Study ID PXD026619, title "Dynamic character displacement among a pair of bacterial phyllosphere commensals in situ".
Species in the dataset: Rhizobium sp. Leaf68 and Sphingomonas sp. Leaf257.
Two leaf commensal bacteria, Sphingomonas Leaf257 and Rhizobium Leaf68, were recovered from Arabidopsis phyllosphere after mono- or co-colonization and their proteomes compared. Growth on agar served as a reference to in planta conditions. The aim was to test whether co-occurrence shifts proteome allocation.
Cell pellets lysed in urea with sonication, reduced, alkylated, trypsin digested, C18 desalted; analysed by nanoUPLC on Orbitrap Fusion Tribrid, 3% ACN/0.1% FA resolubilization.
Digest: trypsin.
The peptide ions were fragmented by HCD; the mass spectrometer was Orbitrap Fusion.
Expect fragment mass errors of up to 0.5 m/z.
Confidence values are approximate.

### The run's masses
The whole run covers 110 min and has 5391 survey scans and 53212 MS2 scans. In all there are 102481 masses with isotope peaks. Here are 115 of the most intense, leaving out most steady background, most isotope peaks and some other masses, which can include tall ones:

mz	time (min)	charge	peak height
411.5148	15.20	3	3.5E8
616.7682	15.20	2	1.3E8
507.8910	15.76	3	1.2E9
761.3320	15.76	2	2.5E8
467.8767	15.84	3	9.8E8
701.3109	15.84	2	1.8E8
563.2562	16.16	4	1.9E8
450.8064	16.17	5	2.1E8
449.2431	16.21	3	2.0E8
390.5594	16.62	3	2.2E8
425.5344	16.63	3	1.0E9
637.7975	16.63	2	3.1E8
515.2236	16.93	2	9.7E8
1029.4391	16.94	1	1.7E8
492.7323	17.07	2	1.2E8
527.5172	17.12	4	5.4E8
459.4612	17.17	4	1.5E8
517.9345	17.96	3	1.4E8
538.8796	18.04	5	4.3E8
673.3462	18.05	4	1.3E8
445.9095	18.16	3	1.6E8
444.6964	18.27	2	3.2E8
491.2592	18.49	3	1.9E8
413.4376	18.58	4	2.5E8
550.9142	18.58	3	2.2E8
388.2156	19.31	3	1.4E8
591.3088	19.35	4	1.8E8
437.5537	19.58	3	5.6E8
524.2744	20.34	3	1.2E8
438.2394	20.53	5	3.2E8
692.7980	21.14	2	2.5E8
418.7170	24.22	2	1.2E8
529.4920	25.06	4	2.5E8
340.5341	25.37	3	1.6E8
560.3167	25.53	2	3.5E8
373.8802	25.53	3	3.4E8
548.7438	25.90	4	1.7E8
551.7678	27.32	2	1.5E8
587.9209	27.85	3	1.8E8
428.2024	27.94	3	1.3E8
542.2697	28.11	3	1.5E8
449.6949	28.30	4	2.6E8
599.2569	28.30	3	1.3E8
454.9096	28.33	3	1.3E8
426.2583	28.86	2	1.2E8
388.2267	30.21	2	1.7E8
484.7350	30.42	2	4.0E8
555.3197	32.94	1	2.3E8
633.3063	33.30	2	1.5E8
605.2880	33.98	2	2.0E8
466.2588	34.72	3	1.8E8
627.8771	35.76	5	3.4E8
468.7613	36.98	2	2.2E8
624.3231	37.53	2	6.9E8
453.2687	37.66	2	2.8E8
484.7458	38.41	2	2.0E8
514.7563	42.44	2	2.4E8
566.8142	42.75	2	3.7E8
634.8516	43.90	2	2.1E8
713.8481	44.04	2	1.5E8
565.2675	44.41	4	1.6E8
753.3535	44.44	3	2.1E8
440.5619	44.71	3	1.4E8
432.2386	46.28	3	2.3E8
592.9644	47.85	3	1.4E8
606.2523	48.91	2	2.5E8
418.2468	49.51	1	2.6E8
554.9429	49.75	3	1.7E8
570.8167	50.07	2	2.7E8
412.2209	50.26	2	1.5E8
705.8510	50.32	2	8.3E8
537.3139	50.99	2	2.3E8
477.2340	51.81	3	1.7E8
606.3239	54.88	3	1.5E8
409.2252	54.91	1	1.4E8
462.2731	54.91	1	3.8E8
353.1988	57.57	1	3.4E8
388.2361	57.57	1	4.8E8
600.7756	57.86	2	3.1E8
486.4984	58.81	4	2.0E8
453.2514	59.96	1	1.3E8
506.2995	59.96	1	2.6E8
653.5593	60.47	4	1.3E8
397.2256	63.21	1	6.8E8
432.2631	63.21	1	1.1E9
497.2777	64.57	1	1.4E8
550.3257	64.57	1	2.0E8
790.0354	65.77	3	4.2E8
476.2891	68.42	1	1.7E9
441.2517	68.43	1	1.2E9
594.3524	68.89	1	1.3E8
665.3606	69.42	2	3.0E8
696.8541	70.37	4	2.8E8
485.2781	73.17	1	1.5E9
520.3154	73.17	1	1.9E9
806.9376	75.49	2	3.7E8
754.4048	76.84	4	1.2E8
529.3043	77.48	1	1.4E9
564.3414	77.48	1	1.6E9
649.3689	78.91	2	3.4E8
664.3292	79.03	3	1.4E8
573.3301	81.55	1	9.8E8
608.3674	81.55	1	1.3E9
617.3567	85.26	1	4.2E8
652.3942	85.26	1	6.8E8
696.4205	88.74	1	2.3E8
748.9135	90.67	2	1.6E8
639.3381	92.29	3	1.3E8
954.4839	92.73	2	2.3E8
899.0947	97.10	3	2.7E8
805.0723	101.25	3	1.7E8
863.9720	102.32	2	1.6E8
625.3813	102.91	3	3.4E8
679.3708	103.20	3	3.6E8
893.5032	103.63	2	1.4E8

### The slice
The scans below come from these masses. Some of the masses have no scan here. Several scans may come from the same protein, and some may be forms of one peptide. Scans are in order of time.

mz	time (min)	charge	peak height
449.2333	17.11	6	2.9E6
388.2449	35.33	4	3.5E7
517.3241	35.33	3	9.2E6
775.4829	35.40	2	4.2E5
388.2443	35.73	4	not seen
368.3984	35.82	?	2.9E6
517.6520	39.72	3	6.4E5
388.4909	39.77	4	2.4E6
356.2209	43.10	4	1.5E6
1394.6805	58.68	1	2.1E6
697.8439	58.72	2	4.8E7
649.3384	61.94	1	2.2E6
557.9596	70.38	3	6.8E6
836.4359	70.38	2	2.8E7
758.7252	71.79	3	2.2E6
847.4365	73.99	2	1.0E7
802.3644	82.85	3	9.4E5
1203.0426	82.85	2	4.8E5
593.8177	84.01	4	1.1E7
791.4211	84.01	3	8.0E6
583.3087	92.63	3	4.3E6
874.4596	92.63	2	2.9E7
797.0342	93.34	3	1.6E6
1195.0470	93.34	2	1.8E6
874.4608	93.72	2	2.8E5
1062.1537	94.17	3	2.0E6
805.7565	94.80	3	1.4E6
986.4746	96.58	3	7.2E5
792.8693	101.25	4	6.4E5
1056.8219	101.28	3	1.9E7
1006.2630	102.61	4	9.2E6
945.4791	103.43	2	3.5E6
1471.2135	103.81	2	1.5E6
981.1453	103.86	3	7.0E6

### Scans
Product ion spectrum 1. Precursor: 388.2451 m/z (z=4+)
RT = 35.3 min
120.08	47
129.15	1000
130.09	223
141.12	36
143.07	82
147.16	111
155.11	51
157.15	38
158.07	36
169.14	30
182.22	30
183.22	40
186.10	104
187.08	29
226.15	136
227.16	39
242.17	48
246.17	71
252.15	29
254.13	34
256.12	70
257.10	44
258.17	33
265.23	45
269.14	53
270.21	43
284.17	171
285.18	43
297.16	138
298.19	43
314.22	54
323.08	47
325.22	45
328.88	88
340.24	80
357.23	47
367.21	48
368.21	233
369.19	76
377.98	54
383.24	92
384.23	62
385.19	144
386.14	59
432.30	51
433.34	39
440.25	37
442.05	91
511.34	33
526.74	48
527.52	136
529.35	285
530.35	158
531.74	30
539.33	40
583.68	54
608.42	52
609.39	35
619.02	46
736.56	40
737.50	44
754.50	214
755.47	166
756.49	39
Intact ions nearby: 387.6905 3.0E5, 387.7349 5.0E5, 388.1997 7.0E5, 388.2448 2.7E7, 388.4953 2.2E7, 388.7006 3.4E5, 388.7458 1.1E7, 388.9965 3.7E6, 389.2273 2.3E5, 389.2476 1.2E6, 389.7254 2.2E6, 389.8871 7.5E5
Fragment ions:
| m/z | ion |
|---|---|
| 147.16 | y1 |
| 246.17 | y2 |
| 432.30 | y3 |
| 529.35 | y4 |
| 754.50 | y6 |
| 442.05 | y7(2+) |
| 619.02 | y11(2+) |
| 314.22 | b3 |
| 385.19 | b4 |
| 129.15 | y1-H2O |
| 737.50 | y6-NH3 |
| 297.16 | b3-NH3 |
| 367.21 | b4-H2O |
| 368.21 | b4-NH3 |
| 369.19 | b4-NH3 M+1 |
Likeliest peptide: KANALGLKPKPWVK
Chance of being right: 0.99
Other possibilities: none
Source protein: Aconitate hydratase (acnA, A0ABU5LTU5, Sphingomonas sanguinis)

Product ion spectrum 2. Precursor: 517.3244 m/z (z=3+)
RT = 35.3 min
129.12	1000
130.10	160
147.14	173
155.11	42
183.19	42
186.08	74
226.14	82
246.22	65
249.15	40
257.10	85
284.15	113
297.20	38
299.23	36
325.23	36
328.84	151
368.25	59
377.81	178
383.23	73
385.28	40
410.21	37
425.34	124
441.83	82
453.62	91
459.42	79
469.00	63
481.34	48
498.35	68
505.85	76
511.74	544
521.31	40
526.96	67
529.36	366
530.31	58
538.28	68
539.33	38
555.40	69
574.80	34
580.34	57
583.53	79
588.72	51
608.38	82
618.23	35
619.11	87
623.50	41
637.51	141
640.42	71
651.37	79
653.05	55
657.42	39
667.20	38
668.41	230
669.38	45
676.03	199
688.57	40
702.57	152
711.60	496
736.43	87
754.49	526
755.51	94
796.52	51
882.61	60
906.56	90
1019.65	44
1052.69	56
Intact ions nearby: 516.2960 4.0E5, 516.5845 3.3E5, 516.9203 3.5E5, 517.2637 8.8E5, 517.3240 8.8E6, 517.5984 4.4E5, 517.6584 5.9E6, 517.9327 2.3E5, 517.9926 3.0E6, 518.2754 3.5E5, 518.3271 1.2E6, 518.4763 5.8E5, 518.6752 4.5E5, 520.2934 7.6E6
Same neutral mass as scan 1, in a different charge state and at about the same time. The peaks in common include that scan's b4, y1, y2, y4, y6, y7(2+) and y11(2+).
Fragment ions:
| m/z | ion |
|---|---|
| 147.14 | y1 |
| 246.22 | y2 |
| 529.36 | y4 |
| 657.42 | y5 |
| 754.49 | y6 |
| 377.81 | y6(2+) |
| 882.61 | y7 |
| 441.83 | y7(2+) |
| 1052.69 | y9 |
| 526.96 | y9(2+) |
| 583.53 | y10(2+) |
| 619.11 | y11(2+) |
| 676.03 | y12(2+) |
| 711.60 | y13(2+) |
| 385.28 | b4 |
| 555.40 | b6 |
| 668.41 | b7 |
| 796.52 | b8 |
| 653.05 | b12(2+) |
| 702.57 | b13(2+) |
| 129.12 | y1-H2O |
| 736.43 | y6-H2O |
| 183.19 | b2-NH3 |
| 297.20 | b3-NH3 |
| 368.25 | b4-NH3 |
| 481.34 | b5-NH3 |
| 538.28 | b6-NH3 |
| 530.31 | y4 M+1 |
| 669.38 | b7 M+1 |
| 755.51 | y6 M+1 |
Likeliest peptide: KANALGLKPKPWVK
Chance of being right: 0.99
Other possibilities: none
Source protein: Aconitate hydratase (acnA, A0ABU5LTU5, Sphingomonas sanguinis)

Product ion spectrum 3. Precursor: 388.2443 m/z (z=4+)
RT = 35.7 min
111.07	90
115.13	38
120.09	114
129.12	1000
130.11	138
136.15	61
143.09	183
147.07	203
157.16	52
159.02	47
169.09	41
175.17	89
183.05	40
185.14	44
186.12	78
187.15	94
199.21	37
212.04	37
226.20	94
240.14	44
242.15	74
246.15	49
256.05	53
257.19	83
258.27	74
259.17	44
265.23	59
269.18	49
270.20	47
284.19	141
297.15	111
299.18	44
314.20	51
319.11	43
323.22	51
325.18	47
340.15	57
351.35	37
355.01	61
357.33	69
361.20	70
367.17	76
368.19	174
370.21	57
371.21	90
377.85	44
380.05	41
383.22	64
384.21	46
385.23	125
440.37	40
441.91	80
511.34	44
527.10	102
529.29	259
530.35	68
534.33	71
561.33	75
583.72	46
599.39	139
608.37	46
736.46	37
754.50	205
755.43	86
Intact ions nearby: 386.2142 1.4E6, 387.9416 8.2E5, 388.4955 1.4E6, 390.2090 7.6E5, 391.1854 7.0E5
Same precursor as scan 1 and at about the same time. Recurring here: that scan's b3, b4, y1, y2, y4, y6 and y7(2+).
Fragment ions:
| m/z | ion |
|---|---|
| 147.07 | y1 |
| 246.15 | y2 |
| 529.29 | y4 |
| 754.50 | y6 |
| 441.91 | y7(2+) |
| 527.10 | y9(2+) |
| 314.20 | b3 |
| 385.23 | b4 |
| 129.12 | y1-H2O |
| 297.15 | b3-NH3 |
| 367.17 | b4-H2O |
| 368.19 | b4-NH3 |
| 159.02 | immonium W |
| 530.35 | y4 M+1 |
| 755.43 | y6 M+1 |
Likeliest peptide: KANALGLKPKPWVK
Chance of being right: 0.99
Other possibilities: none
Source protein: Aconitate hydratase (acnA, A0ABU5LTU5, Sphingomonas sanguinis)

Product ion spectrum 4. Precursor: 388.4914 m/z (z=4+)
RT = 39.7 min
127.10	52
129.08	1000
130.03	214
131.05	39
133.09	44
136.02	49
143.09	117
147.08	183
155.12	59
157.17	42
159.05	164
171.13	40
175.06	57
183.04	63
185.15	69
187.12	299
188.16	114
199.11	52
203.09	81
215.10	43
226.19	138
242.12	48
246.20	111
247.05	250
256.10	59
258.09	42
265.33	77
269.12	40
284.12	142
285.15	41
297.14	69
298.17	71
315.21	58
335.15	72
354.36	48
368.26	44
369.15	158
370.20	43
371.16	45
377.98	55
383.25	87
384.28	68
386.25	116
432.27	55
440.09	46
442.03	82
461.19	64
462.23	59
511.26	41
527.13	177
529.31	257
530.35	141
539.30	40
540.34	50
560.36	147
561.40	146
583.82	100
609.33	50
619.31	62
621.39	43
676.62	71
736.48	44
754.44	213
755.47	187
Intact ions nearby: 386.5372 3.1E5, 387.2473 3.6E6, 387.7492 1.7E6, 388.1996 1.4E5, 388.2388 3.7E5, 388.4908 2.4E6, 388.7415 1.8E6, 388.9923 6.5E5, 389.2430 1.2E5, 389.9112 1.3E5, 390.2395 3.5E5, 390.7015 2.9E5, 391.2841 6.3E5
Relative to scan 2, this peptide measures about 0.99 Da heavier. Recurring here: that scan's y1, y2, y4, y6, y7(2+), y9(2+) and y10(2+).
Fragment ions:
| m/z | ion |
|---|---|
| 147.08 | y1 |
| 246.20 | y2 |
| 432.27 | y3 |
| 529.31 | y4 |
| 754.44 | y6 |
| 442.03 | y7(2+) |
| 527.13 | y9(2+) |
| 583.82 | y10(2+) |
| 315.21 | b3 |
| 386.25 | b4 |
| 335.15 | b7(2+) |
| 560.36 | b11(2+) |
| 129.08 | y1-H2O |
| 511.26 | y4-H2O |
| 736.48 | y6-H2O |
| 297.14 | b3-H2O |
| 298.17 | b3-NH3 |
| 369.15 | b4-NH3 |
| 539.30 | b6-NH3 |
| 159.05 | immonium W |
| 370.20 | b4-NH3 M+1 |
Likeliest peptide: KAN[Deamidated]ALGLKPKPWVK
Chance of being right: 0.95
Other possibilities: none
Source protein: Aconitate hydratase (acnA, A0ABU5LTU5, Sphingomonas sanguinis)

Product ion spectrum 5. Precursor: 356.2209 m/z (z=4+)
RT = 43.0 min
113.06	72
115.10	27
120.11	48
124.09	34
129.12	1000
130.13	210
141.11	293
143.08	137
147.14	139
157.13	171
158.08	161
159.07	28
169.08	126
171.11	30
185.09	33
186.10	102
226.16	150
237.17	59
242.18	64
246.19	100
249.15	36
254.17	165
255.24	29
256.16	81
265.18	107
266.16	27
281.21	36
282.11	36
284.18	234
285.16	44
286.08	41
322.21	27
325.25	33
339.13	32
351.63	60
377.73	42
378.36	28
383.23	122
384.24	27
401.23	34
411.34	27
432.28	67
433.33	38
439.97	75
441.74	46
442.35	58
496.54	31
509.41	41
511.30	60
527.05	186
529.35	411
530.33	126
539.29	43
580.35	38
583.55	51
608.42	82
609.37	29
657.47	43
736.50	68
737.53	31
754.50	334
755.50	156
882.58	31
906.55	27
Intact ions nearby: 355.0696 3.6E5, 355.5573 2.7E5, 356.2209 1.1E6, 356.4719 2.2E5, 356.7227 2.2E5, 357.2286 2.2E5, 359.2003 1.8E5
Relative to scan 3, the neutral mass is about 128.09 Da lighter. Shared peaks include that scan's y1, y2, y4, y6 and y9(2+). Moved by the same mass, divided by the ion's charge: that scan's b3 to 186.10 (b2 here), y7(2+) to 377.73 (y6(2+) here).
Fragment ions:
| m/z | ion |
|---|---|
| 147.14 | y1 |
| 246.19 | y2 |
| 432.28 | y3 |
| 529.35 | y4 |
| 265.18 | y4(2+) |
| 657.47 | y5 |
| 754.50 | y6 |
| 377.73 | y6(2+) |
| 882.58 | y7 |
| 527.05 | y9(2+) |
| 583.55 | y10(2+) |
| 186.10 | b2 |
| 383.23 | b8(2+) |
| 129.12 | y1-H2O |
| 511.30 | y4-H2O |
| 169.08 | b2-NH3 |
| 530.33 | y4 M+1 |
| 755.50 | y6 M+1 |
Likeliest peptide: ANALGLKPKPWVK
Chance of being right: 0.99
Other possibilities: none
Source protein: Aconitate hydratase (acnA, A0ABU5LTU5, Sphingomonas sanguinis)

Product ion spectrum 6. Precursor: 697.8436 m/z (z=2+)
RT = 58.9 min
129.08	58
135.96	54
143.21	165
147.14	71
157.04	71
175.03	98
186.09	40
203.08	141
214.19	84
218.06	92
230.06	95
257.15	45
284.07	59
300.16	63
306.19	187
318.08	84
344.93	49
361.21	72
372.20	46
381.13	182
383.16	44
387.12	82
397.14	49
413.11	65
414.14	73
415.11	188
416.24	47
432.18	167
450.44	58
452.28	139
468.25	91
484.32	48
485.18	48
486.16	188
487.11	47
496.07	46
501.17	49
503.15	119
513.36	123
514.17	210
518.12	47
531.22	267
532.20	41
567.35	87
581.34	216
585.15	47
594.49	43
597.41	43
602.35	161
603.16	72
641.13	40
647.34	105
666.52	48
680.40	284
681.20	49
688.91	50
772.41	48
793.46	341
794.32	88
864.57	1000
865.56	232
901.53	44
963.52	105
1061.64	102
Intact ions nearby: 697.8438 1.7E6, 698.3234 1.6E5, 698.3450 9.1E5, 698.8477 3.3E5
Fragment ions:
| m/z | ion |
|---|---|
| 147.14 | y1 |
| 218.06 | y2 |
| 381.13 | y3 |
| 452.28 | y4 |
| 581.34 | y5 |
| 680.40 | y6 |
| 793.46 | y7 |
| 864.57 | y8 |
| 963.52 | y9 |
| 203.08 | b2 |
| 318.08 | b3 |
| 432.18 | b4 |
| 531.22 | b5 |
| 602.35 | b6 |
| 129.08 | y1-H2O |
| 186.09 | b2-NH3 |
| 300.16 | b3-H2O |
| 414.14 | b4-H2O |
| 415.11 | b4-NH3 |
| 513.36 | b5-H2O |
| 514.17 | b5-NH3 |
| 585.15 | b6-NH3 |
| 175.03 | a2 |
| 503.15 | a5 |
| 688.91 | p-H2O(2+) |
| 135.96 | immonium Y |
| 416.24 | b4-NH3 M+1 |
| 532.20 | b5 M+1 |
| 603.16 | b6 M+1 |
| 681.20 | y6 M+1 |
| 794.32 | y7 M+1 |
| 865.56 | y8 M+1 |
Likeliest peptide: SDDNVALVEAYAK
Chance of being right: 0.99
Other possibilities: none
Source protein: Aconitate hydratase (acnA, A0ABU5LTU5, Sphingomonas sanguinis)

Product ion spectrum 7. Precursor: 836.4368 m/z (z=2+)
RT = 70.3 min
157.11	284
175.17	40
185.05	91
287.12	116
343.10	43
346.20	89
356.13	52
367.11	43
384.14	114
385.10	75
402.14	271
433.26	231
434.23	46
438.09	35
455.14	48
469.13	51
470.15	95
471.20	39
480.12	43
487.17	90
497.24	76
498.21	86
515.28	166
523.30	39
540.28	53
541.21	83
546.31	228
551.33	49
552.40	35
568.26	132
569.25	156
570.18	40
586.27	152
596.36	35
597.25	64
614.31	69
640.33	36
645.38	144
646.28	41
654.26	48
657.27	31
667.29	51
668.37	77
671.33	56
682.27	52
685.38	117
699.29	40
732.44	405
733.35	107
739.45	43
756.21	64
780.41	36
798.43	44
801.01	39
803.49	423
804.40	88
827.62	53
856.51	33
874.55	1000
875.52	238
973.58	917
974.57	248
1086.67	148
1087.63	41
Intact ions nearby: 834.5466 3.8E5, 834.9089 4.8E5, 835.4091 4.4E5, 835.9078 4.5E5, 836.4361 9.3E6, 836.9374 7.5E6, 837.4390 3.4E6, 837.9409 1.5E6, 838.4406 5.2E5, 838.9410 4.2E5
Fragment ions:
| m/z | ion |
|---|---|
| 175.17 | y1 |
| 346.20 | y3 |
| 433.26 | y4 |
| 546.31 | y5 |
| 645.38 | y6 |
| 732.44 | y7 |
| 803.49 | y8 |
| 402.14 | y8(2+) |
| 874.55 | y9 |
| 973.58 | y10 |
| 487.17 | y10(2+) |
| 1086.67 | y11 |
| 801.01 | y16(2+) |
| 185.05 | b2 |
| 586.27 | b6 |
| 699.29 | b7 |
| 798.43 | b8 |
| 856.51 | y9-H2O |
| 568.26 | b6-H2O |
| 569.25 | b6-NH3 |
| 682.27 | b7-NH3 |
| 780.41 | b8-H2O |
| 671.33 | a7 |
| 157.11 | y1-H2O or a2 |
| 827.62 | p-H2O(2+) |
| 434.23 | y4 M+1 |
| 570.18 | b6-NH3 M+1 |
| 646.28 | y6 M+1 |
| 733.35 | y7 M+1 |
| 804.40 | y8 M+1 |
| 875.52 | y9 M+1 |
| 974.57 | y10 M+1 |
| 1087.63 | y11 M+1 |
Likeliest peptide: AIN[Deamidated]GNDIVAASVLSGNR
Chance of being right: 0.60
Other possibilities: AINGN[Deamidated]DIVAASVLSGNR (prob. 0.40)
Source protein: Aconitate hydratase (acnA, A0ABU5LTU5, Sphingomonas sanguinis)

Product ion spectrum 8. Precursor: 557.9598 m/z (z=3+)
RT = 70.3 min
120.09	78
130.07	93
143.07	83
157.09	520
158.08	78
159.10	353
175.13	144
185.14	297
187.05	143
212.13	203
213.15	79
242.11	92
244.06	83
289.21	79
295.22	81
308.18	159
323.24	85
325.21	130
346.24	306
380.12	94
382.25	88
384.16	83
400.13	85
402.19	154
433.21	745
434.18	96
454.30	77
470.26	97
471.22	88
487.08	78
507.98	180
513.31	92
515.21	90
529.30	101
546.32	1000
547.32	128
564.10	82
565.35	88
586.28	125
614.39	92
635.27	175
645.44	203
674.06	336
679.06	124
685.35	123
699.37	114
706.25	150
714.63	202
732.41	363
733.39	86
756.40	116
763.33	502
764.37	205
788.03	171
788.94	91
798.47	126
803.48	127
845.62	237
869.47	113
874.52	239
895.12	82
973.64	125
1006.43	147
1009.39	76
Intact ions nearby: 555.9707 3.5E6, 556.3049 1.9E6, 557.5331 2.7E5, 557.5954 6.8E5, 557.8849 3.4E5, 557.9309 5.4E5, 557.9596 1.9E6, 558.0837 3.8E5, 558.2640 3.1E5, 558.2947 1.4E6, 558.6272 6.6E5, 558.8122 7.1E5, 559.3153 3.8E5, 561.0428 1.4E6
Fragment ions:
| m/z | ion |
|---|---|
| 175.13 | y1 |
| 289.21 | y2 |
| 346.24 | y3 |
| 433.21 | y4 |
| 546.32 | y5 |
| 645.44 | y6 |
| 323.24 | y6(2+) |
| 732.41 | y7 |
| 803.48 | y8 |
| 402.19 | y8(2+) |
| 874.52 | y9 |
| 973.64 | y10 |
| 487.08 | y10(2+) |
| 185.14 | b2 |
| 586.28 | b6 |
| 699.37 | b7 |
| 798.47 | b8 |
| 869.47 | b9 |
| 564.10 | b12(2+) |
| 529.30 | y5-NH3 |
| 454.30 | b5-NH3 |
| 1009.39 | b11-H2O |
| 157.09 | y1-H2O or a2 |
| 434.18 | y4 M+1 |
| 547.32 | y5 M+1 |
| 733.39 | y7 M+1 |
Likeliest peptide: AIN[Deamidated]GNDIVAASVLSGNR
Chance of being right: 0.85
Other possibilities: AINGN[Deamidated]DIVAASVLSGNR (prob. 0.15)
Source protein: Aconitate hydratase (acnA, A0ABU5LTU5, Sphingomonas sanguinis)

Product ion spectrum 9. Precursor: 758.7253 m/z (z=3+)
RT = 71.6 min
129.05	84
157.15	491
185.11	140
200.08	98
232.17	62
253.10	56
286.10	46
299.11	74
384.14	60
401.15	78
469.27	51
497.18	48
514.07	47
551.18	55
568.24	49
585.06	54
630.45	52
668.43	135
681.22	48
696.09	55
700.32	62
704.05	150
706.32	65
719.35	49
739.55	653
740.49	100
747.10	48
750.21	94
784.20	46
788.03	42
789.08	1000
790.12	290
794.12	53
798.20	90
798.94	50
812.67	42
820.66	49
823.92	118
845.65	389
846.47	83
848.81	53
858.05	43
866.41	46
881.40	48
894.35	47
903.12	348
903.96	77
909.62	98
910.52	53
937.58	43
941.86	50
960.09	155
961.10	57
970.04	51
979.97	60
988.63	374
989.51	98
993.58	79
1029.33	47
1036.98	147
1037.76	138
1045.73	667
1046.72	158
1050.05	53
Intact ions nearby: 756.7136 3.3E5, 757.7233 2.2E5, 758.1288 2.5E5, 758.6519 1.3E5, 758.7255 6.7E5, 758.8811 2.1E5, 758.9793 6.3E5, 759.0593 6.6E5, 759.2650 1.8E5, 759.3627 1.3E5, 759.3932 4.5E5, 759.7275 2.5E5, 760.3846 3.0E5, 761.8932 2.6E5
Fragment ions:
| m/z | ion |
|---|---|
| 232.17 | y2 |
| 668.43 | y12(2+) |
| 704.05 | y13(2+) |
| 739.55 | y14(2+) |
| 789.08 | y15(2+) |
| 845.65 | y16(2+) |
| 903.12 | y17(2+) |
| 960.09 | y18(2+) |
| 988.63 | y19(2+) |
| 1045.73 | y20(2+) |
| 185.11 | b2 |
| 299.11 | b3 |
| 568.24 | b6-NH3 |
| 157.15 | a2 or y1-H2O |
| 1036.98 | y20-NH3(2+) or y20-H2O(2+) |
Likeliest peptide: AINGNDIVAASVLSGNRNFEGR
Chance of being right: 0.99
Other possibilities: none
Source protein: Aconitate hydratase (acnA, A0ABU5LTU5, Sphingomonas sanguinis)

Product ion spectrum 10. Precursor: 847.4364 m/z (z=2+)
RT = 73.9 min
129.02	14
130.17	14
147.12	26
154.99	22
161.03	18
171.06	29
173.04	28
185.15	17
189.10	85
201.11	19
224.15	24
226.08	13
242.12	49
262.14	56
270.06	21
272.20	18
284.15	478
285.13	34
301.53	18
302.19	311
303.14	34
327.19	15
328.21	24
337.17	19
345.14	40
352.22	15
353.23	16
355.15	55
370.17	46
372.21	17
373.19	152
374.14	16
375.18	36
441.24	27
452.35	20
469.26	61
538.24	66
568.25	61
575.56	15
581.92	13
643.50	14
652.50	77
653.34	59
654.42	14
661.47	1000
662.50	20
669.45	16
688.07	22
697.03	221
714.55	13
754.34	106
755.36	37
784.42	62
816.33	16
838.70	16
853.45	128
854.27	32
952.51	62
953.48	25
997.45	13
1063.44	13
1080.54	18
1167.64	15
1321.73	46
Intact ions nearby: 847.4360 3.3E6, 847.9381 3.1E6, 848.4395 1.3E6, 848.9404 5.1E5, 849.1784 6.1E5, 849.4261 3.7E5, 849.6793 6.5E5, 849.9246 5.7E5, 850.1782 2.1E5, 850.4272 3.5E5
Fragment ions:
| m/z | ion |
|---|---|
| 147.12 | y1 |
| 262.14 | y2 |
| 375.18 | y3 |
| 538.24 | y4 |
| 653.34 | y5 |
| 754.34 | y6 |
| 853.45 | y7 |
| 952.51 | y8 |
| 1321.73 | y12 |
| 661.47 | y12(2+) |
| 697.03 | y13(2+) |
| 189.10 | b2 |
| 302.19 | b3 |
| 373.19 | b4 |
| 652.50 | y12-H2O(2+) |
| 171.06 | b2-H2O |
| 284.15 | b3-H2O |
| 355.15 | b4-H2O |
| 345.14 | a4 |
| 374.14 | b4 M+1 |
| 654.42 | y5 M+1 |
| 755.36 | y6 M+1 |
| 854.27 | y7 M+1 |
| 953.48 | y8 M+1 |
Likeliest peptide: TSLAPGSQVVTDYLDK
Chance of being right: 0.99
Other possibilities: none
Source protein: Aconitate hydratase (acnA, A0ABU5LTU5, Sphingomonas sanguinis)

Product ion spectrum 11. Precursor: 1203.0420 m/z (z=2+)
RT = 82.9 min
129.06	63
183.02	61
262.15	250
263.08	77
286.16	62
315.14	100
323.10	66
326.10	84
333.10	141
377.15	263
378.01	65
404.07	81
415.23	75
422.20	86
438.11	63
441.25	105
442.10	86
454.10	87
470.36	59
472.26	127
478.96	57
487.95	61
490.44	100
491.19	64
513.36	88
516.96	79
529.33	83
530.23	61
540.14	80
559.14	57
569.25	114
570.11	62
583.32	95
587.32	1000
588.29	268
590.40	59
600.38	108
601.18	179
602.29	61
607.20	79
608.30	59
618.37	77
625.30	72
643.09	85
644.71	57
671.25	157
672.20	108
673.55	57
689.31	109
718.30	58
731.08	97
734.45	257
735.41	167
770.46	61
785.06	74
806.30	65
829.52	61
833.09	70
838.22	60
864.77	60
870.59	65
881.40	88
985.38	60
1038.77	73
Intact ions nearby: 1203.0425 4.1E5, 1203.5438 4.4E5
Fragment ions:
| m/z | ion |
|---|---|
| 262.15 | y2 |
| 377.15 | y3 |
| 490.44 | y4 |
| 587.32 | y5 |
| 734.45 | y6 |
| 881.40 | y7 |
| 286.16 | b3 |
| 618.37 | b6 |
| 689.31 | b7 |
| 129.06 | y1-H2O |
| 472.26 | y4-H2O |
| 569.25 | y5-H2O |
| 454.10 | b5-NH3 |
| 600.38 | b6-H2O |
| 601.18 | b6-NH3 |
| 671.25 | b7-H2O |
| 590.40 | a6 |
| 378.01 | y3 M+1 |
| 588.29 | y5 M+1 |
| 602.29 | b6-NH3 M+1 |
Likeliest peptide: ATIANM[Oxidation]APEYGATC[Carbamidomethyl]GFFPIDDK
Chance of being right: 0.90
Other possibilities: none
Source protein: Aconitate hydratase (acnA, A0ABU5LTU5, Sphingomonas sanguinis)

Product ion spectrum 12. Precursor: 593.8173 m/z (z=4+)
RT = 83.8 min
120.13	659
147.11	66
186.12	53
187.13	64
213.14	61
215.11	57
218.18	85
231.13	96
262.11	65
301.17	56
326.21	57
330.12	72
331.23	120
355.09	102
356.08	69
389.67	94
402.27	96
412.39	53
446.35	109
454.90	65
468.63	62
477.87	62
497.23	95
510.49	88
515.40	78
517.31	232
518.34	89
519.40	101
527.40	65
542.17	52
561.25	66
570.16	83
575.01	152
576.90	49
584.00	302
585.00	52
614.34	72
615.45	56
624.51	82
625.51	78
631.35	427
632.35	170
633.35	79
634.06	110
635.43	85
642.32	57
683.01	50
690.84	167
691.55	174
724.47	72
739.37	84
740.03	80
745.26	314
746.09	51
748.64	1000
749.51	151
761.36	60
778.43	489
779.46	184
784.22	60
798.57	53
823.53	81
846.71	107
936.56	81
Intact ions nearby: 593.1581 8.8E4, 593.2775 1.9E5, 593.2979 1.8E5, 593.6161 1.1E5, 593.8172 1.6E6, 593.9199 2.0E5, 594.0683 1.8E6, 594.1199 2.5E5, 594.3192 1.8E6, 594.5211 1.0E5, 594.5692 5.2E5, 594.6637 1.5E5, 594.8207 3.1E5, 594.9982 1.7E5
Fragment ions:
| m/z | ion |
|---|---|
| 147.11 | y1 |
| 218.18 | y2 |
| 331.23 | y3 |
| 446.35 | y4 |
| 517.31 | y5 |
| 631.35 | y6 |
| 778.43 | y7 |
| 497.23 | b4 |
| 724.47 | b6 |
| 823.53 | b7 |
| 412.39 | b7(2+) |
| 936.56 | b8 |
| 519.40 | b9(2+) |
| 584.00 | b10(2+) |
| 690.84 | b12(2+) |
| 748.64 | b13(2+) |
| 614.34 | y6-NH3 |
| 761.36 | y7-NH3 |
| 575.01 | b10-H2O(2+) |
| 624.51 | b11-H2O(2+) |
| 389.67 | y7(2+) or b10(3+) |
| 739.37 | b13-H2O(2+) or y20(3+) |
| 120.13 | immonium F |
| 518.34 | y5 M+1 |
| 632.35 | y6 M+1 |
| 779.46 | y7 M+1 |
Likeliest peptide: RPQDKVVLTEVDDVFNADLAK
Chance of being right: 0.99
Other possibilities: none
Source protein: Aconitate hydratase (acnA, A0ABU5LTU5, Sphingomonas sanguinis)

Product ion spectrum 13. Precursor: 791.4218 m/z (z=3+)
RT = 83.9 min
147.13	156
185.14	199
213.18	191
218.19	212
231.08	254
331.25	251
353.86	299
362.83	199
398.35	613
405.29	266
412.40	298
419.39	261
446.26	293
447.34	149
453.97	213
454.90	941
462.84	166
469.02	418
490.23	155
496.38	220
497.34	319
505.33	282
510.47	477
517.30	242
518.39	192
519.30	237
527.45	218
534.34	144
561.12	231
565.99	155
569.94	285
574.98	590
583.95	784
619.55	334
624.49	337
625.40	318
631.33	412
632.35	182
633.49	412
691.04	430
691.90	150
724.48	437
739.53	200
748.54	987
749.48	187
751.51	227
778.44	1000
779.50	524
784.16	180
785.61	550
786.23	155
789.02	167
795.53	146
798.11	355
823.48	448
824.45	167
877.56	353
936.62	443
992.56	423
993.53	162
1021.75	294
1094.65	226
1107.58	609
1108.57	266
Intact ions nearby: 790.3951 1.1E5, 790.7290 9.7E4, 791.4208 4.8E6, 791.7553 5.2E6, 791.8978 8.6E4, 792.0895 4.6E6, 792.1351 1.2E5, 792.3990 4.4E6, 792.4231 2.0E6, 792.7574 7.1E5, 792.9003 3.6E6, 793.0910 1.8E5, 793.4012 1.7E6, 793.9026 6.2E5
Same neutral mass as scan 12, in a different charge state and at about the same time. Shared peaks include that scan's b13(2+), y1, y2, y3, y4, y5, y6 and y7.
Fragment ions:
| m/z | ion |
|---|---|
| 147.13 | y1 |
| 218.19 | y2 |
| 331.25 | y3 |
| 446.26 | y4 |
| 517.30 | y5 |
| 631.33 | y6 |
| 778.44 | y7 |
| 877.56 | y8 |
| 992.56 | y9 |
| 1107.58 | y10 |
| 497.34 | b4 |
| 724.48 | b6 |
| 362.83 | b6(2+) |
| 823.48 | b7 |
| 412.40 | b7(2+) |
| 936.62 | b8 |
| 469.02 | b8(2+) |
| 519.30 | b9(2+) |
| 583.95 | b10(2+) |
| 633.49 | b11(2+) |
| 691.04 | b12(2+) |
| 748.54 | b13(2+) |
| 798.11 | b14(2+) |
| 619.55 | b16(3+) |
| 1021.75 | b18(2+) |
| 574.98 | b10-H2O(2+) |
| 624.49 | b11-H2O(2+) |
| 789.02 | b14-H2O(2+) |
| 795.53 | a7 |
| 739.53 | b13-H2O(2+) or y20(3+) |
| 785.61 | p-H2O(3+) |
| 632.35 | y6 M+1 |
| 779.50 | y7 M+1 |
| 824.45 | b7 M+1 |
| 993.53 | y9 M+1 |
Likeliest peptide: RPQDKVVLTEVDDVFNADLAK
Chance of being right: 0.99
Other possibilities: none
Source protein: Aconitate hydratase (acnA, A0ABU5LTU5, Sphingomonas sanguinis)

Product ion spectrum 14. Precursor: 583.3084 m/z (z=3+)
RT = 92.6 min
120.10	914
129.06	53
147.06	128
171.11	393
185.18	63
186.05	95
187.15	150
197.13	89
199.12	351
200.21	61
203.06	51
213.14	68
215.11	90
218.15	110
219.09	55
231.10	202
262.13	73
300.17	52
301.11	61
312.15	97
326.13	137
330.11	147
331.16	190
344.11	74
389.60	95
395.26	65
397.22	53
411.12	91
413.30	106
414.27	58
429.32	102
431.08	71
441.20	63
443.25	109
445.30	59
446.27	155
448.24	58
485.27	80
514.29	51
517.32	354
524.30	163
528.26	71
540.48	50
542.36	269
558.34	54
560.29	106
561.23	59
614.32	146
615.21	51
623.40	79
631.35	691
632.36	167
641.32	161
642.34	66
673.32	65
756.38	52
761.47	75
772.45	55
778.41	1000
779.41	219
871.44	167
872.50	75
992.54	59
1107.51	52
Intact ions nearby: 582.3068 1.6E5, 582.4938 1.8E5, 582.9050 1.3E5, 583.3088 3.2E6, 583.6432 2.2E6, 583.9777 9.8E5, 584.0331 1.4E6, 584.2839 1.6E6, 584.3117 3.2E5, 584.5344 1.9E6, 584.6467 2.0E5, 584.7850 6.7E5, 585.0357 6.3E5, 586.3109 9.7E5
Compared with scan 12, this peptide measures about 624.34 Da lighter. Shared peaks include that scan's y1, y2, y3, y4, y5, y6 and y7. Shifted by that mass: that scan's b7 to 199.12 (b2 here), b8 to 312.15 (b3 here).
Fragment ions:
| m/z | ion |
|---|---|
| 147.06 | y1 |
| 218.15 | y2 |
| 331.16 | y3 |
| 446.27 | y4 |
| 517.32 | y5 |
| 631.35 | y6 |
| 778.41 | y7 |
| 992.54 | y9 |
| 1107.51 | y10 |
| 199.12 | b2 |
| 312.15 | b3 |
| 413.30 | b4 |
| 542.36 | b5 |
| 641.32 | b6 |
| 756.38 | b7 |
| 871.44 | b8 |
| 129.06 | y1-H2O |
| 429.32 | y4-NH3 |
| 614.32 | y6-NH3 |
| 761.47 | y7-NH3 |
| 395.26 | b4-H2O |
| 524.30 | b5-H2O |
| 623.40 | b6-H2O |
| 171.11 | a2 |
| 514.29 | a5 |
| 120.10 | immonium F |
| 615.21 | y6-NH3 M+1 |
| 632.36 | y6 M+1 |
| 642.34 | b6 M+1 |
| 779.41 | y7 M+1 |
| 872.50 | b8 M+1 |
Likeliest peptide: VVLTEVDDVFNADLAK
Chance of being right: 0.99
Other possibilities: none
Source protein: Aconitate hydratase (acnA, A0ABU5LTU5, Sphingomonas sanguinis)

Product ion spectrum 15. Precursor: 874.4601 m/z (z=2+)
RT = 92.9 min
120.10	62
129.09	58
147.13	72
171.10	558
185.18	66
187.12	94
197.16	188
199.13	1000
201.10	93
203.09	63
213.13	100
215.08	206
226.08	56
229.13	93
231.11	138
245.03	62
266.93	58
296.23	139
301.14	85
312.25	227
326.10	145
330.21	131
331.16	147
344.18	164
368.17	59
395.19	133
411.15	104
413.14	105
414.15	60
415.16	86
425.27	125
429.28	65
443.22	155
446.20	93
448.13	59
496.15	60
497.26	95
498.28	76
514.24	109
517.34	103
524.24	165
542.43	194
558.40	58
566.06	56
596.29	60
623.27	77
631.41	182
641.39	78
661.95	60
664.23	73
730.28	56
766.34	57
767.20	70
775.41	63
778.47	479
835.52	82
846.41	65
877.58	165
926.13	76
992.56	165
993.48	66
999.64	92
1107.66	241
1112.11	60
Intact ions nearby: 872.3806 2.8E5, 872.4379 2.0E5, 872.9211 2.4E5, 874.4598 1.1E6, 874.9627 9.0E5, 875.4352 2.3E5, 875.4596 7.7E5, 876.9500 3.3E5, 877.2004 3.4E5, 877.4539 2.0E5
Same neutral mass as scan 14, at another charge and at about the same time. The peaks in common include scan 14's y1, y3, y4, y5, y6, y7, y9 and y10.
Fragment ions:
| m/z | ion |
|---|---|
| 147.13 | y1 |
| 331.16 | y3 |
| 446.20 | y4 |
| 517.34 | y5 |
| 631.41 | y6 |
| 778.47 | y7 |
| 877.58 | y8 |
| 992.56 | y9 |
| 1107.66 | y10 |
| 775.41 | y14(2+) |
| 199.13 | b2 |
| 312.25 | b3 |
| 542.43 | b5 |
| 641.39 | b6 |
| 129.09 | y1-H2O |
| 201.10 | y2-NH3 |
| 429.28 | y4-NH3 |
| 171.10 | a2 |
| 120.10 | immonium F |
| 993.48 | y9 M+1 |
Likeliest peptide: VVLTEVDDVFNADLAK
Chance of being right: 0.99
Other possibilities: none
Source protein: Aconitate hydratase (acnA, A0ABU5LTU5, Sphingomonas sanguinis)

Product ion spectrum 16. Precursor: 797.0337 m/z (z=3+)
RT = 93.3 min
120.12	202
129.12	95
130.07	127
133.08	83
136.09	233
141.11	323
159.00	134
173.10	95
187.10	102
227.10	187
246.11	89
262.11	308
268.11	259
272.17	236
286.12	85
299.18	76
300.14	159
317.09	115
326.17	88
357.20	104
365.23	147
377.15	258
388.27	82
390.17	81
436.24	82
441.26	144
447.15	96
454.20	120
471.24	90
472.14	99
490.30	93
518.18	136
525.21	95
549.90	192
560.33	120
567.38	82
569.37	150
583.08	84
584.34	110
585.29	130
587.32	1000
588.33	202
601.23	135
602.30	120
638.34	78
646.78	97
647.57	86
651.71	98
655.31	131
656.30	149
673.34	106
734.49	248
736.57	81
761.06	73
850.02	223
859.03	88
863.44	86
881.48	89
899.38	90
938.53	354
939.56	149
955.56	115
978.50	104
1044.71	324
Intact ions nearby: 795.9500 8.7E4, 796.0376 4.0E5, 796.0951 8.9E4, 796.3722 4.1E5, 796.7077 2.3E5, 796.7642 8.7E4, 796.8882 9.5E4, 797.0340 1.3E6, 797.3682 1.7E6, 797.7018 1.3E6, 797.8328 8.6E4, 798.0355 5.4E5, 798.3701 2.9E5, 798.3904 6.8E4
Against scan 11, this peptide measures about 15.99 Da lighter. The peaks in common include that scan's b3, y2, y3, y4, y5, y6 and y7. Moved by the same mass: scan 11's b7 to 673.34.
Fragment ions:
| m/z | ion |
|---|---|
| 262.11 | y2 |
| 377.15 | y3 |
| 490.30 | y4 |
| 587.32 | y5 |
| 734.49 | y6 |
| 881.48 | y7 |
| 938.53 | y8 |
| 549.90 | y9(2+) |
| 859.03 | y15(2+) |
| 173.10 | b2 |
| 286.12 | b3 |
| 357.20 | b4 |
| 471.24 | b5 |
| 673.34 | b7 |
| 899.38 | b9 |
| 560.33 | b11(2+) |
| 646.78 | b13(2+) |
| 129.12 | y1-H2O |
| 130.07 | y1-NH3 |
| 863.44 | y7-H2O |
| 454.20 | b5-NH3 |
| 584.34 | b6-H2O |
| 585.29 | b6-NH3 |
| 656.30 | b7-NH3 |
| 655.31 | b7-H2O or y12-H2O(2+) |
| 120.12 | immonium F |
| 136.09 | immonium Y |
| 588.33 | y5 M+1 |
| 939.56 | y8 M+1 |
Likeliest peptide: ATIANMAPEYGATC[Carbamidomethyl]GFFPIDDK
Chance of being right: 0.99
Other possibilities: none
Source protein: Aconitate hydratase (acnA, A0ABU5LTU5, Sphingomonas sanguinis)

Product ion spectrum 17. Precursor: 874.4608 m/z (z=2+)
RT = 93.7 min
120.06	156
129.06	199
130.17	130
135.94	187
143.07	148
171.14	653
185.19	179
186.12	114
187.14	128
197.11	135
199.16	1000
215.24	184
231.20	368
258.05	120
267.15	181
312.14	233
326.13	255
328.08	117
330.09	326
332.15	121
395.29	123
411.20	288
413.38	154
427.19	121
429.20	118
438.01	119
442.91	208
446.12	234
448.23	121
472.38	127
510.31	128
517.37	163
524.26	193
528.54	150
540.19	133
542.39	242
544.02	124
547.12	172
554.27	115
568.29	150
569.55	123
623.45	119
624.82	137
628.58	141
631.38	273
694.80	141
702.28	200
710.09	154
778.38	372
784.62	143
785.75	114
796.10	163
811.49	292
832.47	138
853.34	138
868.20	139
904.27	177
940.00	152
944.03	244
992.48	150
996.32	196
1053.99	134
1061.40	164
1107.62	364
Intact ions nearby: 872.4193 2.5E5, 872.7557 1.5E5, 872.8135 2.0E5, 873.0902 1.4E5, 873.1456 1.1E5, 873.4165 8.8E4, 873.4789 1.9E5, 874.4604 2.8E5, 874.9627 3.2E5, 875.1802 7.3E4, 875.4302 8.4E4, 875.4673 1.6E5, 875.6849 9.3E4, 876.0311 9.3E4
Same precursor as scan 15. The peaks in common include that scan's b3, b5, y4, y5, y6, y7, y9 and y10.
Fragment ions:
| m/z | ion |
|---|---|
| 446.12 | y4 |
| 517.37 | y5 |
| 631.38 | y6 |
| 778.38 | y7 |
| 992.48 | y9 |
| 1107.62 | y10 |
| 554.27 | y10(2+) |
| 199.16 | b2 |
| 312.14 | b3 |
| 413.38 | b4 |
| 542.39 | b5 |
| 129.06 | y1-H2O |
| 429.20 | y4-NH3 |
| 395.29 | b4-H2O |
| 524.26 | b5-H2O |
| 623.45 | b6-H2O |
| 171.14 | a2 |
| 120.06 | immonium F |
Likeliest peptide: VVLTEVDDVFNADLAK
Chance of being right: 0.99
Other possibilities: none
Source protein: Aconitate hydratase (acnA, A0ABU5LTU5, Sphingomonas sanguinis)

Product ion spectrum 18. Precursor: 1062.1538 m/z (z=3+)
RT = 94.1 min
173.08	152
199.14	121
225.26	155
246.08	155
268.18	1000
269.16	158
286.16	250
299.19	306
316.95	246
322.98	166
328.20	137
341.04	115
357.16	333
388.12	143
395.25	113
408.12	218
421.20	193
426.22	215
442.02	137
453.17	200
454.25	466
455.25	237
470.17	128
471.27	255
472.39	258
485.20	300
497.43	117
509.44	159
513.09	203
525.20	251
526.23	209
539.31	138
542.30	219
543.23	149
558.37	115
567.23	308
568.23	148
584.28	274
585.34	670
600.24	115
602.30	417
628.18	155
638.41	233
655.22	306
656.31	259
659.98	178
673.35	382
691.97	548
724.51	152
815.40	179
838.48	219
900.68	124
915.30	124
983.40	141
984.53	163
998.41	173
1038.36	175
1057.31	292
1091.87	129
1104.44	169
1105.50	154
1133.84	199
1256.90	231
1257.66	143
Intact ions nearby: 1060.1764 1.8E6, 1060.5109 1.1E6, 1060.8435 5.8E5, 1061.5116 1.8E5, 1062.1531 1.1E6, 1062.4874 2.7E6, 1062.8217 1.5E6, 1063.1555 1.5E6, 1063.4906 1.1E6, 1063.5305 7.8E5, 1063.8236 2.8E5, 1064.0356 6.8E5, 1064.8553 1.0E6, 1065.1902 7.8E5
Compared with scan 16, this peptide measures about 795.36 Da heavier. The peaks in common include scan 16's b2, b3, b4, b5 and b7.
Fragment ions:
| m/z | ion |
|---|---|
| 485.20 | y3 |
| 600.24 | y4 |
| 691.97 | y11(2+) |
| 173.08 | b2 |
| 286.16 | b3 |
| 357.16 | b4 |
| 471.27 | b5 |
| 602.30 | b6 |
| 673.35 | b7 |
| 268.18 | b3-H2O |
| 453.17 | b5-H2O |
| 454.25 | b5-NH3 |
| 584.28 | b6-H2O |
| 585.34 | b6-NH3 |
| 655.22 | b7-H2O |
Likeliest peptide: ATIANMAPEYGATC[Carbamidomethyl]GFFPIDDKTLDYM[Oxidation]R
Chance of being right: 0.90
Other possibilities: none
Source protein: Aconitate hydratase (acnA, A0ABU5LTU5, Sphingomonas sanguinis)

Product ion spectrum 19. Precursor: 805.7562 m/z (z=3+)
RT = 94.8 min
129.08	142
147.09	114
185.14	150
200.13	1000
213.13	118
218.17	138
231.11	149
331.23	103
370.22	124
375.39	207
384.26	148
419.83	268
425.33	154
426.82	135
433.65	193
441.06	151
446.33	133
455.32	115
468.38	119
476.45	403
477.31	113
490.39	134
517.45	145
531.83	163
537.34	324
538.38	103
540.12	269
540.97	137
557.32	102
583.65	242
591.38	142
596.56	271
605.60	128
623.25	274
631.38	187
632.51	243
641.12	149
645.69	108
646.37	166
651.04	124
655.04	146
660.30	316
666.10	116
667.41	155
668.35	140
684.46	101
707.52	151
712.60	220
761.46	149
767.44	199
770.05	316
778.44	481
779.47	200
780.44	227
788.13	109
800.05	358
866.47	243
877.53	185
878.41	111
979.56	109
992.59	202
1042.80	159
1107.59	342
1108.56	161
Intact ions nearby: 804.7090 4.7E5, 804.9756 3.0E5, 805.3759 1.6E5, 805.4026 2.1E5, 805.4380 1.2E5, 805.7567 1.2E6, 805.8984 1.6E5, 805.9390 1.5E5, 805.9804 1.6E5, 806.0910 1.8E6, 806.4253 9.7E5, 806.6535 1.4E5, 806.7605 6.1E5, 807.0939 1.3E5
Against scan 13, this peptide measures about 43.00 Da heavier. The peaks in common include scan 13's y3, y4, y5, y6, y7, y8, y9 and y10. Shifted by that mass, divided by the ion's charge: scan 13's b6 to 767.44, b6(2+) to 384.26, b7 to 866.47, b8 to 979.56, b8(2+) to 490.39.
Fragment ions:
| m/z | ion |
|---|---|
| 147.09 | y1 |
| 218.17 | y2 |
| 331.23 | y3 |
| 446.33 | y4 |
| 517.45 | y5 |
| 631.38 | y6 |
| 778.44 | y7 |
| 877.53 | y8 |
| 992.59 | y9 |
| 1107.59 | y10 |
| 200.13 | b1 |
| 425.33 | b3 |
| 213.13 | b3(2+) |
| 767.44 | b6 |
| 384.26 | b6(2+) |
| 866.47 | b7 |
| 979.56 | b8 |
| 490.39 | b8(2+) |
| 605.60 | b10(2+) |
| 655.04 | b11(2+) |
| 712.60 | b12(2+) |
| 770.05 | b13(2+) |
| 800.05 | p-H2O(3+) |
| 779.47 | y7 M+1 |
| 878.41 | y8 M+1 |
Likeliest peptide: [Carbamyl]-RPQDKVVLTEVDDVFNADLAK
Chance of being right: 0.85
Other possibilities: another sequence or form (prob. 0.15)
Source protein: Aconitate hydratase (acnA, A0ABU5LTU5, Sphingomonas sanguinis)

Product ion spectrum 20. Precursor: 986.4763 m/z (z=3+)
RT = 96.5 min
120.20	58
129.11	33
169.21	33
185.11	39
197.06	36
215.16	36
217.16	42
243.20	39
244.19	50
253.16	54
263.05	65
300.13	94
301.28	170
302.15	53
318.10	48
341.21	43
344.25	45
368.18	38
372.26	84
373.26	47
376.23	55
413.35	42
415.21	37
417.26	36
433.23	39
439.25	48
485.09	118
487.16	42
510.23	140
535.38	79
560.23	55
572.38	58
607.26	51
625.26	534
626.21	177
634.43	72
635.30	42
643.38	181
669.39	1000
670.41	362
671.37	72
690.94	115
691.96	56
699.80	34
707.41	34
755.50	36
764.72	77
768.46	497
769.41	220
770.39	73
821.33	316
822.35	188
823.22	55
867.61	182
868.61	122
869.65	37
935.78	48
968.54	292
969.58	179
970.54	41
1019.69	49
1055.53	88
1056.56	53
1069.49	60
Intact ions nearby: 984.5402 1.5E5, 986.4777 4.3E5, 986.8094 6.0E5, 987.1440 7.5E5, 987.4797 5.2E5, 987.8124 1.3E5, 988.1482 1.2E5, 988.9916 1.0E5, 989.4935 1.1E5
Fragment ions:
| m/z | ion |
|---|---|
| 244.19 | y2 |
| 301.28 | y3 |
| 372.26 | y4 |
| 243.20 | y5(2+) |
| 572.38 | y6 |
| 669.39 | y7 |
| 768.46 | y8 |
| 867.61 | y9 |
| 968.54 | y10 |
| 1055.53 | y11 |
| 253.16 | b2 |
| 368.18 | b3 |
| 439.25 | b4 |
| 510.23 | b5 |
| 625.26 | b6 |
| 821.33 | b8 |
| 1069.49 | b10 |
| 535.38 | b10(2+) |
| 643.38 | b12(2+) |
| 699.80 | b13(2+) |
| 129.11 | y1-H2O |
| 607.26 | b6-H2O |
| 690.94 | b13-H2O(2+) |
| 485.09 | y10(2+) or b9(2+) |
| 120.20 | immonium F |
| 626.21 | b6 M+1 |
| 670.41 | y7 M+1 |
| 769.41 | y8 M+1 |
| 822.35 | b8 M+1 |
| 868.61 | y9 M+1 |
| 969.58 | y10 M+1 |
| 1056.56 | y11 M+1 |
Likeliest peptide: HDDAADPVFTDTLELDM[Oxidation]STVVPSLAGPK
Chance of being right: 0.99
Other possibilities: none
Source protein: Aconitate hydratase (acnA, A0ABU5LTU5, Sphingomonas sanguinis)

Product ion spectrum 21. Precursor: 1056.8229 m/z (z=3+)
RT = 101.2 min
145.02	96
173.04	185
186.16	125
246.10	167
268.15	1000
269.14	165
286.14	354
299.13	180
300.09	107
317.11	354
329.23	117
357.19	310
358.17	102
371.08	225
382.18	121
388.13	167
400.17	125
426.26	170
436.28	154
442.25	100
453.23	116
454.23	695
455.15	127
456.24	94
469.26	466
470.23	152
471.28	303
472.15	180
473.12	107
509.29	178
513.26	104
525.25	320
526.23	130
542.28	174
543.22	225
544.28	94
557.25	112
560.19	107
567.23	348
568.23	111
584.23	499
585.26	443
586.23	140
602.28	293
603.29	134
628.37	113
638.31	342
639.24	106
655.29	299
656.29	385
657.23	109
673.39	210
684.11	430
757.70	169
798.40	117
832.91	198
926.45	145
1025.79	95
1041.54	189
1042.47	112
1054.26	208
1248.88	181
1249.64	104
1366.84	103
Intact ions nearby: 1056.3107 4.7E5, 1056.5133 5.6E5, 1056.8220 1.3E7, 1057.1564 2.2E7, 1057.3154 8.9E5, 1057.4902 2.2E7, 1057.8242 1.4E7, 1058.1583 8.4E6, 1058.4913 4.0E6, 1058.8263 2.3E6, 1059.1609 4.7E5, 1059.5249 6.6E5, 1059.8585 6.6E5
Against scan 18, the neutral mass is about 15.99 Da lighter. The peaks in common include scan 18's b2, b3, b4, b5, b6 and b7. Shifted by that mass: that scan's y3 to 469.26, y4 to 584.23.
Fragment ions:
| m/z | ion |
|---|---|
| 469.26 | y3 |
| 584.23 | y4 |
| 798.40 | y6 |
| 926.45 | y7 |
| 1041.54 | y8 |
| 1025.79 | y17(2+) |
| 1054.26 | y18(2+) |
| 1248.88 | y21(2+) |
| 832.91 | y21(3+) |
| 173.04 | b2 |
| 286.14 | b3 |
| 357.19 | b4 |
| 471.28 | b5 |
| 602.28 | b6 |
| 673.39 | b7 |
| 268.15 | b3-H2O |
| 453.23 | b5-H2O |
| 454.23 | b5-NH3 |
| 655.29 | b7-H2O |
| 656.29 | b7-NH3 |
| 145.02 | a2 |
| 329.23 | a4 |
| 684.11 | y17(3+) or y11(2+) |
| 757.70 | y19(3+) or y12(2+) |
| 358.17 | b4 M+1 |
| 455.15 | b5-NH3 M+1 |
| 470.23 | y3 M+1 |
| 603.29 | b6 M+1 |
| 657.23 | b7-NH3 M+1 |
| 1042.47 | y8 M+1 |
Likeliest peptide: ATIANMAPEYGATC[Carbamidomethyl]GFFPIDDKTLDYMR
Chance of being right: 0.99
Other possibilities: none
Source protein: Aconitate hydratase (acnA, A0ABU5LTU5, Sphingomonas sanguinis)

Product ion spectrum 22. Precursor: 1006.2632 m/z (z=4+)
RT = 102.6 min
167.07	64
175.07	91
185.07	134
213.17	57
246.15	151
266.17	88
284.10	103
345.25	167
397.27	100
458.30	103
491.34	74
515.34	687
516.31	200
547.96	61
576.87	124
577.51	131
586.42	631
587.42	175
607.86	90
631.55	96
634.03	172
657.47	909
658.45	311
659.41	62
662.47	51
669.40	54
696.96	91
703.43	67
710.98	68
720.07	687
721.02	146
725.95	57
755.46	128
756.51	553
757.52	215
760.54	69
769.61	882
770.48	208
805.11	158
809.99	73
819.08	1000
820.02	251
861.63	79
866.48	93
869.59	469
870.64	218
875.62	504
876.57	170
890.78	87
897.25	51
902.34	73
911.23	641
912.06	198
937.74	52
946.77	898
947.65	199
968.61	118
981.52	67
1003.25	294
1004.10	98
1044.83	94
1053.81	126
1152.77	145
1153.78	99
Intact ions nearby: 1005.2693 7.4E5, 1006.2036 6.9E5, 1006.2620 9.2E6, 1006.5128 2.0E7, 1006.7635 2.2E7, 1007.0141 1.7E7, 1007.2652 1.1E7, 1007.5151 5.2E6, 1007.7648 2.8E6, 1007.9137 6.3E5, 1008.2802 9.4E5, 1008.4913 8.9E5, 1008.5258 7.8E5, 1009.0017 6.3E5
Fragment ions:
| m/z | ion |
|---|---|
| 175.07 | y1 |
| 246.15 | y2 |
| 345.25 | y3 |
| 458.30 | y4 |
| 515.34 | y5 |
| 586.42 | y6 |
| 657.47 | y7 |
| 756.51 | y8 |
| 869.59 | y9 |
| 968.61 | y10 |
| 1152.77 | y12 |
| 866.48 | b8 |
| 981.52 | b9 |
| 491.34 | b9(2+) |
| 547.96 | b10(2+) |
| 662.47 | b13(2+) |
| 720.07 | b14(2+) |
| 769.61 | b15(2+) |
| 875.62 | b17(2+) |
| 911.23 | b18(2+) |
| 946.77 | b19(2+) |
| 1003.25 | b20(2+) |
| 1053.81 | b21(2+) |
| 890.78 | b26(3+) |
| 634.03 | b12(2+) or y13(2+) |
| 819.08 | b16(2+) or b24(3+) |
| 587.42 | y6 M+1 |
| 658.45 | y7 M+1 |
| 757.52 | y8 M+1 |
| 870.64 | y9 M+1 |
| 1153.78 | y12 M+1 |
Likeliest peptide: VSVDDRGHDIGDGDVVIAAITSC[Carbamidomethyl]TNTSNPSVLVAAGLVAR
Chance of being right: 0.99
Other possibilities: none
Source protein: Aconitate hydratase (acnA, A0ABU5LTU5, Sphingomonas sanguinis)

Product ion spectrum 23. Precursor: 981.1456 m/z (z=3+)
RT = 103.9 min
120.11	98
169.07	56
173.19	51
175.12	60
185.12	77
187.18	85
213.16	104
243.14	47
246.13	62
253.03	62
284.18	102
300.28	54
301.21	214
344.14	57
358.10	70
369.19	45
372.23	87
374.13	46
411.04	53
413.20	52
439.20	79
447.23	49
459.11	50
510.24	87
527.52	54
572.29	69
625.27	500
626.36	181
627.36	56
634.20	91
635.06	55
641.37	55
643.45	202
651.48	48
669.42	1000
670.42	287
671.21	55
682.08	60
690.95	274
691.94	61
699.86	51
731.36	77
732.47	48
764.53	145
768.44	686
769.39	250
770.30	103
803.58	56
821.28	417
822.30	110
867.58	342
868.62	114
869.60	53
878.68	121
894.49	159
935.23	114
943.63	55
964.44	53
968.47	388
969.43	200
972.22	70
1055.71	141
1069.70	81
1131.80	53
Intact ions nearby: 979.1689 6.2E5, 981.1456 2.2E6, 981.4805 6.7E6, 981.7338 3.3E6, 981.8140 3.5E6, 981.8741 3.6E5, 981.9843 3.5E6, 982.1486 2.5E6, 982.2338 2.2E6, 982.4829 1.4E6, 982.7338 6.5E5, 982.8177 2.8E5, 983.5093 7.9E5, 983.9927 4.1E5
Compared with scan 20, the neutral mass is about 15.99 Da lighter. Shared peaks include scan 20's y3, y4, y5(2+), y6, y7, y8, y9 and y11.
Fragment ions:
| m/z | ion |
|---|---|
| 301.21 | y3 |
| 372.23 | y4 |
| 243.14 | y5(2+) |
| 572.29 | y6 |
| 669.42 | y7 |
| 768.44 | y8 |
| 867.58 | y9 |
| 1055.71 | y11 |
| 253.03 | b2 |
| 439.20 | b4 |
| 510.24 | b5 |
| 625.27 | b6 |
| 968.47 | b9 |
| 643.45 | b12(2+) |
| 764.53 | b14(2+) |
| 878.68 | b16(2+) |
| 284.18 | y3-NH3 |
| 690.95 | b13-H2O(2+) |
| 935.23 | b17-H2O(2+) |
| 821.28 | b8 or b15(2+) |
| 120.11 | immonium F |
| 626.36 | b6 M+1 |
| 670.42 | y7 M+1 |
| 769.39 | y8 M+1 |
| 868.62 | y9 M+1 |
| 969.43 | b9 M+1 |
Likeliest peptide: HDDAADPVFTDTLELDMSTVVPSLAGPK
Chance of being right: 0.99
Other possibilities: none
Source protein: Aconitate hydratase (acnA, A0ABU5LTU5, Sphingomonas sanguinis)

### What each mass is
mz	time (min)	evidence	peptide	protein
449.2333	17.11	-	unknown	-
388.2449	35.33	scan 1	KANALGLKPKPWVK	acnA
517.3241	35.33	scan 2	KANALGLKPKPWVK	acnA
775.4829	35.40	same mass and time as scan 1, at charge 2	KANALGLKPKPWVK	acnA
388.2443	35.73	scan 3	KANALGLKPKPWVK	acnA
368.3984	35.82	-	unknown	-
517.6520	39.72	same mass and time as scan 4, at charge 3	KAN[Deamidated]ALGLKPKPWVK	acnA
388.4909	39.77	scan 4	KAN[Deamidated]ALGLKPKPWVK	acnA
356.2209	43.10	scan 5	ANALGLKPKPWVK	acnA
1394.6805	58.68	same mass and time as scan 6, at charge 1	SDDNVALVEAYAK	acnA
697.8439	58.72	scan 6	SDDNVALVEAYAK	acnA
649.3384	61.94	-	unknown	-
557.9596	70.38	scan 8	AIN[Deamidated]GNDIVAASVLSGNR (site uncertain)	acnA
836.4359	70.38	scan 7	AIN[Deamidated]GNDIVAASVLSGNR (site uncertain)	acnA
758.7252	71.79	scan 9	AINGNDIVAASVLSGNRNFEGR	acnA
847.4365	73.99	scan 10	TSLAPGSQVVTDYLDK	acnA
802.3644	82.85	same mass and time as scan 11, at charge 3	ATIANM[Oxidation]APEYGATC[Carbamidomethyl]GFFPIDDK	acnA
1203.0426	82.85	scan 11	ATIANM[Oxidation]APEYGATC[Carbamidomethyl]GFFPIDDK	acnA
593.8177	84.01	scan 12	RPQDKVVLTEVDDVFNADLAK	acnA
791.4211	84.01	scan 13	RPQDKVVLTEVDDVFNADLAK	acnA
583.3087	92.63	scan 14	VVLTEVDDVFNADLAK	acnA
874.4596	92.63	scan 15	VVLTEVDDVFNADLAK	acnA
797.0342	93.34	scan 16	ATIANMAPEYGATC[Carbamidomethyl]GFFPIDDK	acnA
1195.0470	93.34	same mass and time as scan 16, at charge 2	ATIANMAPEYGATC[Carbamidomethyl]GFFPIDDK	acnA
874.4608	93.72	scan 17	VVLTEVDDVFNADLAK	acnA
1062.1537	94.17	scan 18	ATIANMAPEYGATC[Carbamidomethyl]GFFPIDDKTLDYM[Oxidation]R	acnA
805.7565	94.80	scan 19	[Carbamyl]-RPQDKVVLTEVDDVFNADLAK	acnA
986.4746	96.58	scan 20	HDDAADPVFTDTLELDM[Oxidation]STVVPSLAGPK	acnA
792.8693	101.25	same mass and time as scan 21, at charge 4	ATIANMAPEYGATC[Carbamidomethyl]GFFPIDDKTLDYMR	acnA
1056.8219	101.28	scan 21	ATIANMAPEYGATC[Carbamidomethyl]GFFPIDDKTLDYMR	acnA
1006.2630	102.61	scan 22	VSVDDRGHDIGDGDVVIAAITSC[Carbamidomethyl]TNTSNPSVLVAAGLVAR	acnA
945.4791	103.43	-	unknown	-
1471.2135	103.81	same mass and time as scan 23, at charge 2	HDDAADPVFTDTLELDMSTVVPSLAGPK	acnA
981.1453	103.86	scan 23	HDDAADPVFTDTLELDMSTVVPSLAGPK	acnA

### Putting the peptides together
- Scans 1, 2, 3, 4, 5, 6, 7, 8, 9, 10, 11, 12, 13, 14, 15, 16, 17, 18, 19, 20, 21, 22 and 23: 12 peptides of Aconitate hydratase (acnA, A0ABU5LTU5, Sphingomonas sanguinis). These scans cover residues 309-336, 341-353, 360-408, 418-487 and 523-544 of its 895 residues.